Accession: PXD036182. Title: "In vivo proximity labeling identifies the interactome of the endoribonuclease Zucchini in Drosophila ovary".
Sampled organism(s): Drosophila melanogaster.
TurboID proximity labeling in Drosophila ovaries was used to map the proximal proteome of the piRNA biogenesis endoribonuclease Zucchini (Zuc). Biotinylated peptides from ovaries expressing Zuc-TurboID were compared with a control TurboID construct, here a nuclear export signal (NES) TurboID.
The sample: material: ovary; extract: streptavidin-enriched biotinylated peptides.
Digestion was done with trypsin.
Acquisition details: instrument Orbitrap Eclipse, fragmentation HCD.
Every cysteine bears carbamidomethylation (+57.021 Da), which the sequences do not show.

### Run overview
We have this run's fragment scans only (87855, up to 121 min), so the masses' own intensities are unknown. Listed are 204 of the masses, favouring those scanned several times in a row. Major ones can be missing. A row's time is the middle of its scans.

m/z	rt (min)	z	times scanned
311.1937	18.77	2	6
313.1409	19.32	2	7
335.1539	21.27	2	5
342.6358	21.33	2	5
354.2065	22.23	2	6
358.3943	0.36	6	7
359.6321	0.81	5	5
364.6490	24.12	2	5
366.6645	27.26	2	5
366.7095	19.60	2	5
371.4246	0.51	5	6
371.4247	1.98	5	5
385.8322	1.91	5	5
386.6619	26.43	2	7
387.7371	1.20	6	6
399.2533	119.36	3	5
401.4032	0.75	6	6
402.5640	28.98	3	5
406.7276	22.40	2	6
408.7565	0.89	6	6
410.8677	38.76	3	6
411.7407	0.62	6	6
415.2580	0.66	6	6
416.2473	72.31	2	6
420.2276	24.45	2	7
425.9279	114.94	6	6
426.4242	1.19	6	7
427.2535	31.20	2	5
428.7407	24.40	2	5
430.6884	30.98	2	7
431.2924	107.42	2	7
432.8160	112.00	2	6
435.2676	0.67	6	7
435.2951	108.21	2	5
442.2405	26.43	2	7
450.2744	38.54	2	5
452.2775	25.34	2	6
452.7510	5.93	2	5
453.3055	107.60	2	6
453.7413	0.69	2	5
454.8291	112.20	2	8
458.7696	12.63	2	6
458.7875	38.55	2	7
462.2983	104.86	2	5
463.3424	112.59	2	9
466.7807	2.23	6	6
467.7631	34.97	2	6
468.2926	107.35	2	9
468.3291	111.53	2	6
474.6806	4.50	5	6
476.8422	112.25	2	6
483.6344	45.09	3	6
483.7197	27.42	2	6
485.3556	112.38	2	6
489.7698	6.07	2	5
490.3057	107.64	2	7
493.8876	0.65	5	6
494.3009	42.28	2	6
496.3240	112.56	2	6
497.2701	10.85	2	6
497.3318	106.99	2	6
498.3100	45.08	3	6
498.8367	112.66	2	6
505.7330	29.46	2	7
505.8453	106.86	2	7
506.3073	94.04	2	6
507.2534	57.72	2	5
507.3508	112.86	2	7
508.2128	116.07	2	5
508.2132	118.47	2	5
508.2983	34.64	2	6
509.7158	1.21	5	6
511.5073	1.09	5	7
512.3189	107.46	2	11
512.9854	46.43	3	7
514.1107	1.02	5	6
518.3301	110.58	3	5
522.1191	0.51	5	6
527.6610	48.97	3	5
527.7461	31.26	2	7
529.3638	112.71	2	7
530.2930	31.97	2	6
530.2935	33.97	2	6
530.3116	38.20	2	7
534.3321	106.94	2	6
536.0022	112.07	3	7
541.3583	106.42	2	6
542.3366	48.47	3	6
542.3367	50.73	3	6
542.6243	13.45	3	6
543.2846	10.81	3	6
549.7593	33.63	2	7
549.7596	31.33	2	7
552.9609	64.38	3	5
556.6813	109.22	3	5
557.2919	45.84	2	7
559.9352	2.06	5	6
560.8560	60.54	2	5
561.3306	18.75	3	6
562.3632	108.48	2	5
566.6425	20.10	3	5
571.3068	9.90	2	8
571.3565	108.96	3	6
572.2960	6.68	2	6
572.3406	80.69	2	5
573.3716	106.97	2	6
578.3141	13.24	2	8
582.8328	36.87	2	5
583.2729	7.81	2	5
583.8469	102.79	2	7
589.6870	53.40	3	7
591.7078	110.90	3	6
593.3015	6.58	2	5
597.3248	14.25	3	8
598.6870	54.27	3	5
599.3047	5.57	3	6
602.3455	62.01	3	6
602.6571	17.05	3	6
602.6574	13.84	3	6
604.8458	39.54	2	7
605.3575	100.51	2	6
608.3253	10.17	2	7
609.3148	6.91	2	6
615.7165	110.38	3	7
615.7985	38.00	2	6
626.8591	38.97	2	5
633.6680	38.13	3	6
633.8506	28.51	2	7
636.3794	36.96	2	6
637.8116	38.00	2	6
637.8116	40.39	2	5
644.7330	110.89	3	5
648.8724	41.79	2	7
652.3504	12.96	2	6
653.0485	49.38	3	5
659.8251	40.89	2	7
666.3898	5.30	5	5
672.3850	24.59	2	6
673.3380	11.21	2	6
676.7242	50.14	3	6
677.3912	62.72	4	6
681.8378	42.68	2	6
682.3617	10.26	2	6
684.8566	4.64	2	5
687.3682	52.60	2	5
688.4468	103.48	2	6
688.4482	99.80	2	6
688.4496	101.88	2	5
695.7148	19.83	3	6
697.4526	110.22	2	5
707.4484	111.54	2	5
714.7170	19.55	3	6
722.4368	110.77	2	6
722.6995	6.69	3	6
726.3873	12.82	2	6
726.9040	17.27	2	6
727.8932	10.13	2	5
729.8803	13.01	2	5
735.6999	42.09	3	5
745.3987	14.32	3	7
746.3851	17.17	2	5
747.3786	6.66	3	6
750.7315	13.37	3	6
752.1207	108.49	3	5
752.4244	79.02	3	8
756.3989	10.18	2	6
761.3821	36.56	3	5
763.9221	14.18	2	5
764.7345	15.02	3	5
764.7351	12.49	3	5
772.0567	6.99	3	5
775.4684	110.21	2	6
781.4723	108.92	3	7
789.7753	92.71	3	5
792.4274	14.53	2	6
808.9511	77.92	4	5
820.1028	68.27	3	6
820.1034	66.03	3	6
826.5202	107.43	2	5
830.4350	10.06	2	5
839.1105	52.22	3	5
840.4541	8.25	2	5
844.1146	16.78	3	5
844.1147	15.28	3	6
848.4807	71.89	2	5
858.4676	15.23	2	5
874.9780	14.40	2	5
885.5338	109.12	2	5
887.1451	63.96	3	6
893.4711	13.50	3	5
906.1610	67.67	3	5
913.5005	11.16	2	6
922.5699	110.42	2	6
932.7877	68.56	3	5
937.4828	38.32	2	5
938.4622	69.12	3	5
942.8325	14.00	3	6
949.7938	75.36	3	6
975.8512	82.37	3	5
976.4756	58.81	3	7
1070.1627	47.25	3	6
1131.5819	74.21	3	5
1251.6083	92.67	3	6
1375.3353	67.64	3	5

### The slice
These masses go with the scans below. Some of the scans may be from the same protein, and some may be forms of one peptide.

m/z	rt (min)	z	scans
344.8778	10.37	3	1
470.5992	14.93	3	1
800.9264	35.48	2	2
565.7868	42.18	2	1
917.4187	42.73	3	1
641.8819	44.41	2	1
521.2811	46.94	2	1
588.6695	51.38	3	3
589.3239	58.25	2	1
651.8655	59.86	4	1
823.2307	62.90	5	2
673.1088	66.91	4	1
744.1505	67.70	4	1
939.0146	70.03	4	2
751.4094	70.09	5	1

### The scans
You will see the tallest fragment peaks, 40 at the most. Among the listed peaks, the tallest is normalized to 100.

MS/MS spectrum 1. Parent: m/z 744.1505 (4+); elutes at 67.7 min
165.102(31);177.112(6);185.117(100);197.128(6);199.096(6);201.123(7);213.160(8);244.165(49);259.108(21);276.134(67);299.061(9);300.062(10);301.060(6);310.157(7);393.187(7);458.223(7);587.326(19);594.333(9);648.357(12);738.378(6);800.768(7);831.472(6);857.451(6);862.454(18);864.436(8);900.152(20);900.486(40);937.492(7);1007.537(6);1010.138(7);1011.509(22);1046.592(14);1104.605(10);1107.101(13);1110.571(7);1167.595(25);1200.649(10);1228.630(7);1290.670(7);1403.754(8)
Suggested sequence: FQLGESVSIVRYLADKGVFSEQLYPK (90%)
Source protein: Glutathione S transferase T1 (GstT1, Q7K0B6)
Fragment ions: 244.165 = y2+, 864.436 = y7+, 1011.509 = y8+, 1110.571 = y9+, 1167.595 = y10+, 648.357 = y11++, 1107.101 = y19++, 862.454 = y23+++, 900.152 = y24+++, 276.134 = b2+, 259.108 = b2-NH3+, 201.123 = internal SI, 213.160 = internal IV, 458.223 = internal SEQL, 900.486 = y24+++ 13C

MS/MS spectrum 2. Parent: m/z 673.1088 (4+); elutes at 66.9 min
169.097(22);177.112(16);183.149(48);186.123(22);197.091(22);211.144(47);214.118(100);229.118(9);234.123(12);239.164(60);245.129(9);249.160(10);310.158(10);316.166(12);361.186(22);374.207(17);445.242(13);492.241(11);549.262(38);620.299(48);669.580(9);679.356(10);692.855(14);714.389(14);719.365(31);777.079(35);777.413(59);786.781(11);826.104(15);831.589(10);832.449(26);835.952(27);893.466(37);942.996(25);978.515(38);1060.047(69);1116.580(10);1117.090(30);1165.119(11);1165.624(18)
Suggested sequence: VNFPLYAVDMLTSRHILVAGGGGSSK (99%)
Source protein: GH07831p (CG9175, Q95SQ7)
Fragment ions: 492.241 = y6+, 549.262 = y7+, 620.299 = y8+, 719.365 = y9+, 832.449 = y10+, 835.952 = y17++, 893.466 = y18++, 942.996 = y19++, 978.515 = y20++, 1060.047 = y21++, 1165.119 = y23++, 777.079 = y23+++, 826.104 = y24+++, 214.118 = b2+, 361.186 = b3+, 714.389 = b19+++, 197.091 = b2-NH3+, 186.123 = a2+, 183.149 = internal PL-CO, 211.144 = internal PL, 245.129 = internal FP, 374.207 = internal PLY, 445.242 = internal PLYA, 777.413 = y23+++ 13C, 1165.624 = y23++ 13C

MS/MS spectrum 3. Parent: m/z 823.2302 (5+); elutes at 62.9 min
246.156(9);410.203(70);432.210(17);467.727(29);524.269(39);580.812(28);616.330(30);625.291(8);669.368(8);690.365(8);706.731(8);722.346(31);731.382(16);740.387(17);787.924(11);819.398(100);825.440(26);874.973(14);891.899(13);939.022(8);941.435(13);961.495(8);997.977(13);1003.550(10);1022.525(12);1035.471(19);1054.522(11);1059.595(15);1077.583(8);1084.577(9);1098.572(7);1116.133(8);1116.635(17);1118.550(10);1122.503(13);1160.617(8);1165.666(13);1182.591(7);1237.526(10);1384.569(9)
Suggested sequence: [Acetyl]-NGQTREHALLAFTLGVKQLIVGVNKMDSTEPPYSEAR (50%)
Source protein: Elongation factor 1-alpha 2 (eEF1alpha2, P05303), if the peptide is right
Fragment ions: 246.156 = y2+, 625.291 = y5+, 722.346 = y6+, 819.398 = y7+, 410.203 = y7++, 1098.572 = b30+++

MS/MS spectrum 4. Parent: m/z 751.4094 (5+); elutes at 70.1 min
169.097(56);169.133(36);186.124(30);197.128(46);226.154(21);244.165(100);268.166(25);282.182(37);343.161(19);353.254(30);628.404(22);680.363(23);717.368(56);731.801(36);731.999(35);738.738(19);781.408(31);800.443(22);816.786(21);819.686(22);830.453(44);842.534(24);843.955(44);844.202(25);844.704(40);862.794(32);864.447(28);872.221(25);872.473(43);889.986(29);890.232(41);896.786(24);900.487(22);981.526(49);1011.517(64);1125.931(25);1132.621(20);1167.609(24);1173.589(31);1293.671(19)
Relative to scan 1, the neutral mass is about 779.44 Da heavier. Recurring here: that scan's y2+, y7+, y8+ and y10+.
Suggested sequence: VPAIVDGKFQLGESVSIVRYLADKGVFSEQLYPK (60%)
Source protein: Glutathione S transferase T1 (GstT1, Q7K0B6), if the peptide is right
Fragment ions: 244.165 = y2+, 864.447 = y7+, 1011.517 = y8+, 1167.609 = y10+, 800.443 = y21+++, 197.128 = b2+, 268.166 = b3+, 226.154 = y2-H2O+, 169.133 = a2+, 282.182 = internal PAI

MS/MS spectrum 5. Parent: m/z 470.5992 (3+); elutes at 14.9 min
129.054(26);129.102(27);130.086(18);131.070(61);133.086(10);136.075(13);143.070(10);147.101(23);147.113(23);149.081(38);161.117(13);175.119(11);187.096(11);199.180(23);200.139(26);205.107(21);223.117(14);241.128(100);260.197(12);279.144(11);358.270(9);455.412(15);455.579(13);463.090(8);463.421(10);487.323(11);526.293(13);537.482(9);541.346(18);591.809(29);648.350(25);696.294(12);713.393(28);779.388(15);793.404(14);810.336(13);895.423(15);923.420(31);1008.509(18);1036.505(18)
Suggested sequence: not identified

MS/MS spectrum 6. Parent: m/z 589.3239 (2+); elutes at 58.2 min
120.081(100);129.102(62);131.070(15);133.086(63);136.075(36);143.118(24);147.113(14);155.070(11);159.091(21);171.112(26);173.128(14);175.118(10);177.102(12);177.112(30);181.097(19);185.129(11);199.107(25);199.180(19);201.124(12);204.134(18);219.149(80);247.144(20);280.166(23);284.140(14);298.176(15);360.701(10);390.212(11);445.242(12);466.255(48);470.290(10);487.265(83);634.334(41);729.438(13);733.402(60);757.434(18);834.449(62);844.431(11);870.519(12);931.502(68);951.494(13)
Suggested sequence: VFPTVFPWGK (99%)
Source protein: Protein MBD-R2 (MBD-R2, Q9VGA4)
Fragment ions: 147.113 = y1+, 204.134 = y2+, 390.212 = y3+, 487.265 = y4+, 634.334 = y5+, 733.402 = y6+, 834.449 = y7+, 931.502 = y8+, 466.255 = y8++, 247.144 = b2+, 445.242 = b4+, 129.102 = y1-H2O+, 219.149 = a2+, 171.112 = internal PT-CO, 173.128 = internal TV-CO, 181.097 = internal PT-H2O, 199.107 = internal PT, 201.124 = internal TV, 280.166 = internal PTV-H2O, 284.140 = internal PW, 298.176 = internal PTV, 120.081 = imm. F, 159.091 = imm. W

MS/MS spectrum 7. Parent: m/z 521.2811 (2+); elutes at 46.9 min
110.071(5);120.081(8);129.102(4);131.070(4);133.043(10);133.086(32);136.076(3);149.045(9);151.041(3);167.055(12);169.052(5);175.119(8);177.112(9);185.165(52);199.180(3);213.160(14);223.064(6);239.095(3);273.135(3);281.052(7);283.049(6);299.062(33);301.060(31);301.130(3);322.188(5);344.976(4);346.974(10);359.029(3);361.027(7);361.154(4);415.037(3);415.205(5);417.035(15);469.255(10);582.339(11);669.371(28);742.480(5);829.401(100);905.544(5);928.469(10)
Suggested sequence: LVCSLFFR (99%)
Source protein: Glutathione S transferase T1 (GstT1, Q7K0B6)
Fragment ions: 175.119 = y1+, 322.188 = y2+, 469.255 = y3+, 582.339 = y4+, 669.371 = y5+, 829.401 = y6+, 415.205 = y6++, 928.469 = y7+, 213.160 = b2+, 185.165 = a2+, 361.154 = internal CSL, 120.081 = imm. F, 133.043 = imm. C(cam)

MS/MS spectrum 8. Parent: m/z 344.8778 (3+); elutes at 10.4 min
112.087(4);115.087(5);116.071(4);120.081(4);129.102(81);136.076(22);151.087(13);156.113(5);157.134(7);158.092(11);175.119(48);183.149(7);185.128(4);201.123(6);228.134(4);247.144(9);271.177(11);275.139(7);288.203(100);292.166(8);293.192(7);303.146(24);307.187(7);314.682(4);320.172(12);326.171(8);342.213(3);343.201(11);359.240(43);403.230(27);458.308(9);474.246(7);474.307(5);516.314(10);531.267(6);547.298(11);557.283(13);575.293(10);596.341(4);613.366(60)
Suggested sequence: KYKPLDLR (99%)
Source protein: Large ribosomal subunit protein uL29 (RpL35-RA, C6SV02)
Fragment ions: 175.119 = y1+, 288.203 = y2+, 403.230 = y3+, 516.314 = y4+, 613.366 = y5+, 307.187 = y5++, 292.166 = b2+, 158.092 = y1-NH3+, 271.177 = y2-NH3+, 596.341 = y5-NH3+, 275.139 = b2-NH3+, 326.171 = internal PLD, 112.087 = imm. R-NH3, 136.076 = imm. Y
Likely co-fragmented peptide: YRPGTVALR [z=3] - 320.172 = b2+, 359.240 = y3+, 458.308 = y4+, 474.246 = b4+, 575.293 = b5+

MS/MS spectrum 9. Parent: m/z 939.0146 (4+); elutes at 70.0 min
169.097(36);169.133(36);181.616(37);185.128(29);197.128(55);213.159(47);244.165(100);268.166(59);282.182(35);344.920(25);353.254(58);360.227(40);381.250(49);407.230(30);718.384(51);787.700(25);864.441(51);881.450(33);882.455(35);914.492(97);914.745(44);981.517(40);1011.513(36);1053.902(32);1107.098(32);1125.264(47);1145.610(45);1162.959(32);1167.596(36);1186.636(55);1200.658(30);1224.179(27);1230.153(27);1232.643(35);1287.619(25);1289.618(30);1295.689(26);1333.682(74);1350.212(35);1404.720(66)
Compared with scan 1, the neutral mass is about 779.46 Da heavier. Recurring here: that scan's y2+, y7+, y8+, y10+ and y19++.
Suggested sequence: VPAIVDGKFQLGESVSIVRYLADKGVFSEQLYPK (90%)
Source protein: Glutathione S transferase T1 (GstT1, Q7K0B6)
Fragment ions: 244.165 = y2+, 407.230 = y3+, 864.441 = y7+, 1011.513 = y8+, 1167.596 = y10+, 1295.689 = y11+, 1107.098 = y19++, 197.128 = b2+, 268.166 = b3+, 381.250 = b4+, 169.133 = a2+, 353.254 = a4+, 282.182 = internal PAI

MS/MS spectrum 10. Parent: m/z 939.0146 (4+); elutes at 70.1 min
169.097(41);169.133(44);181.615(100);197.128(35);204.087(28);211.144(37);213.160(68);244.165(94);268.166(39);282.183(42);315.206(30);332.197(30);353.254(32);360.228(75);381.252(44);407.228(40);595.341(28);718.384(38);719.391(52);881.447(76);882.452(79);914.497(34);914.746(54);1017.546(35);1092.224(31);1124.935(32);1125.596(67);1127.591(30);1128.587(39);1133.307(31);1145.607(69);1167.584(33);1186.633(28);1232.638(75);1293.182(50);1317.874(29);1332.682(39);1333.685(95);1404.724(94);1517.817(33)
The same precursor as scan 9 and at about the same time. Recurring here: scan 9's b2+, b3+, b4+, y2+, y3+ and y10+.
Suggested sequence: VPAIVDGKFQLGESVSIVRYLADKGVFSEQLYPK (60%)
Source protein: Glutathione S transferase T1 (GstT1, Q7K0B6), if the peptide is right
Fragment ions: 244.165 = y2+, 407.228 = y3+, 1167.584 = y10+, 1293.182 = y23++, 1124.935 = y30+++, 197.128 = b2+, 268.166 = b3+, 381.252 = b4+, 595.341 = b6+, 1404.724 = y25-H2O++, 169.133 = a2+, 353.254 = a4+, 282.183 = internal PAI

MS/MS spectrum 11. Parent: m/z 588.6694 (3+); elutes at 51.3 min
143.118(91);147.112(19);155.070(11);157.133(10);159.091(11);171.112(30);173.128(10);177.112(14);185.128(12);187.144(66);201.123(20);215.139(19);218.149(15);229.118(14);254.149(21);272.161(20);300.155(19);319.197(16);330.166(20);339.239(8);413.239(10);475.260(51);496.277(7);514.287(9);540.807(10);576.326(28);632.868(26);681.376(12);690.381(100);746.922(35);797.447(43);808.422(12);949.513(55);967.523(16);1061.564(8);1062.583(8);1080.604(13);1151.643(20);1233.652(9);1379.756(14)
Suggested sequence: GITIDIALWK[Trimethyl]FETSK (80%)
Source protein: Elongation factor 1-alpha 2 (eEF1alpha2, P05303), if the peptide is right
Fragment ions: 147.112 = y1+, 967.523 = y7+, 1080.604 = y8+, 540.807 = y8++, 1151.643 = y9+, 576.326 = y9++, 632.868 = y10++, 1379.756 = y11+, 690.381 = y11++, 746.922 = y12++, 797.447 = y13++, 171.112 = b2+, 272.161 = b3+, 949.513 = y7-H2O+, 475.260 = y7-H2O++, 681.376 = y11-H2O++, 254.149 = b3-H2O+, 143.118 = a2+, 157.133 = internal IA-CO, 185.128 = internal IA, 187.144 = internal IT-CO, 201.123 = internal ID-CO, 215.139 = internal IT, 229.118 = internal ID, 300.155 = internal DIA, 330.166 = internal TID, 413.239 = internal IDIA, 159.091 = imm. W

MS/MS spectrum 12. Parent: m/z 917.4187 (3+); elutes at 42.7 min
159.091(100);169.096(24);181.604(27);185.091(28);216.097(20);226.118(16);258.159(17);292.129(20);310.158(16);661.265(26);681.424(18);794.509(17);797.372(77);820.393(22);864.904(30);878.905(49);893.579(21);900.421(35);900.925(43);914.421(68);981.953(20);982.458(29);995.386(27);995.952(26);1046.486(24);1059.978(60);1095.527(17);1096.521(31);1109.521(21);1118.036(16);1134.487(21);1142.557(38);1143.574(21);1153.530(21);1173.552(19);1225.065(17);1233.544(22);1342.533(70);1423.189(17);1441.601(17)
Suggested sequence: no reliable match

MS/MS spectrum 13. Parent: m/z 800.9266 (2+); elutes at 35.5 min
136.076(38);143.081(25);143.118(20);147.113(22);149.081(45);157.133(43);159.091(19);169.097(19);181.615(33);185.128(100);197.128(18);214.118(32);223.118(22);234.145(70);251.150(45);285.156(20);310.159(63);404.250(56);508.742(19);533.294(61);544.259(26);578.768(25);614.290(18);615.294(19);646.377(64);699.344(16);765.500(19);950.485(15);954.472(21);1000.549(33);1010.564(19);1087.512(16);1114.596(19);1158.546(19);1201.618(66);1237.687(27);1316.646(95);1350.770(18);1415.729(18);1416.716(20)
Suggested sequence: unknown

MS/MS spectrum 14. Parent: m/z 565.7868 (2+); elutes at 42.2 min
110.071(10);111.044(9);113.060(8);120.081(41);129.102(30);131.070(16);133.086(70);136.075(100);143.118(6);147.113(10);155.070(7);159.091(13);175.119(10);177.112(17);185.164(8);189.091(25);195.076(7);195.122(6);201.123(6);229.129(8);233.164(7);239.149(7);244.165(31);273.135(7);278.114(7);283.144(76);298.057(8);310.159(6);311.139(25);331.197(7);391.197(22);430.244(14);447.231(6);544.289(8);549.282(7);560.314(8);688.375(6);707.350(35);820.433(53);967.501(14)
Suggested sequence: YFIYNWPK (99%)
Source protein: N-alpha-acetyltransferase 30A (Naa30A, Q95RC0)
Fragment ions: 147.113 = y1+, 244.165 = y2+, 430.244 = y3+, 544.289 = y4+, 707.350 = y5+, 820.433 = y6+, 967.501 = y7+, 311.139 = b2+, 129.102 = y1-H2O+, 283.144 = a2+, 278.114 = internal YN, 391.197 = internal IYN, 120.081 = imm. F, 136.075 = imm. Y, 159.091 = imm. W

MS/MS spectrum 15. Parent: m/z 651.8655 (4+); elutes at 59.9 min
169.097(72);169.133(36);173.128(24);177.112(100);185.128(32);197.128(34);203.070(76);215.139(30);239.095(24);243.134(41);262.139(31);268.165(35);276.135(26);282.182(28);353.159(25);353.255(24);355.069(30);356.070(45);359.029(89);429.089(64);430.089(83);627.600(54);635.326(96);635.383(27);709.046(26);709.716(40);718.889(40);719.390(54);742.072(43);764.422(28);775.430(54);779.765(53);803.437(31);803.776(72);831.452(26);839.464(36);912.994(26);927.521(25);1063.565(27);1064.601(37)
Suggested sequence: VPAIVDGKFQLGESVSIVRYLADK (90%)
Source protein: Glutathione S transferase T1 (GstT1, Q7K0B6)
Fragment ions: 262.139 = y2+, 1064.601 = y9+, 718.889 = y13++, 775.430 = y14++, 839.464 = y15++, 912.994 = y16++, 709.046 = y19+++, 742.072 = y20+++, 779.765 = y21+++, 803.437 = y22+++, 197.128 = b2+, 268.165 = b3+, 927.521 = b9+, 169.133 = a2+, 282.182 = internal PAI, 719.390 = y13++ 13C, 803.776 = y22+++ 13C

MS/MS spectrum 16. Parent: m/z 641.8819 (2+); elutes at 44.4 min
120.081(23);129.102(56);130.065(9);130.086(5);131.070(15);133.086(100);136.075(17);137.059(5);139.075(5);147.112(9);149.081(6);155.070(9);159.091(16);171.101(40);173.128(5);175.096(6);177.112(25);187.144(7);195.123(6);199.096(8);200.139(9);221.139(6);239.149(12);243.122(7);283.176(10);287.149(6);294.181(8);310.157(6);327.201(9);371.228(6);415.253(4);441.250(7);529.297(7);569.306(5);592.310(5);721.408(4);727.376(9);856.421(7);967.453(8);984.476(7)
Suggested sequence: no reliable match

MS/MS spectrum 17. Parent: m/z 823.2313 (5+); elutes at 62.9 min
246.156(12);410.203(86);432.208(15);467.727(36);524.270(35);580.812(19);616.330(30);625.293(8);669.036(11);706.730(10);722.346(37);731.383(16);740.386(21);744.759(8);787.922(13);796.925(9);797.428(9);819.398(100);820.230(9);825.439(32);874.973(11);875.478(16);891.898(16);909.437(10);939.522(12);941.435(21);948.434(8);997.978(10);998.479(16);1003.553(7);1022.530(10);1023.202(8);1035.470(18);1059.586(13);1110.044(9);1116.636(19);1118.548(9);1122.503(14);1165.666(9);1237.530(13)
Suggested sequence: [Acetyl]-NGQTREHALLAFTLGVKQLIVGVNKMDSTEPPYSEAR (55%)
Source protein: Elongation factor 1-alpha 2 (eEF1alpha2, P05303), if the peptide is right
Fragment ions: 246.156 = y2+, 625.293 = y5+, 722.346 = y6+, 819.398 = y7+, 410.203 = y7++, 948.434 = y8+

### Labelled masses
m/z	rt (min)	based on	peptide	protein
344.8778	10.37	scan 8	KYKPLDLR	RpL35-RA
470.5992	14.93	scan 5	unlabelled	-
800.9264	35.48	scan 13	unlabelled	-
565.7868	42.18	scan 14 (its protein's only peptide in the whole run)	YFIYNWPK	Naa30A (rests on one peptide)
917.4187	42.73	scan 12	unlabelled	-
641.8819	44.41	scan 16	unlabelled	-
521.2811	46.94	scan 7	LVCSLFFR	GstT1
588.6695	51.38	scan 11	GITIDIALWK[Trimethyl]FETSK (uncertain)	eEF1alpha2, if the peptide is right
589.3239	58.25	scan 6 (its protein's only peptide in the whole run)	VFPTVFPWGK	MBD-R2 (rests on one peptide)
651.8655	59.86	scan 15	VPAIVDGKFQLGESVSIVRYLADK	GstT1
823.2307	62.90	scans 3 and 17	[Acetyl]-NGQTREHALLAFTLGVKQLIVGVNKMDSTEPPYSEAR (uncertain)	eEF1alpha2, if the peptide is right
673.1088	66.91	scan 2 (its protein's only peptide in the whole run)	VNFPLYAVDMLTSRHILVAGGGGSSK	GH07831p (Q95SQ7) (rests on one peptide)
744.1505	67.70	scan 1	FQLGESVSIVRYLADKGVFSEQLYPK	GstT1
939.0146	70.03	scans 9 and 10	VPAIVDGKFQLGESVSIVRYLADKGVFSEQLYPK	GstT1
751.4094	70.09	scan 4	VPAIVDGKFQLGESVSIVRYLADKGVFSEQLYPK (uncertain)	GstT1, if the peptide is right

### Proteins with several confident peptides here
- Scans 1, 7, 9 and 15: 4 peptides of Glutathione S transferase T1 (GstT1, Q7K0B6). These scans cover residues 56-89 and 110-117 of its 228 residues. Scans 4 and 10 may belong here too.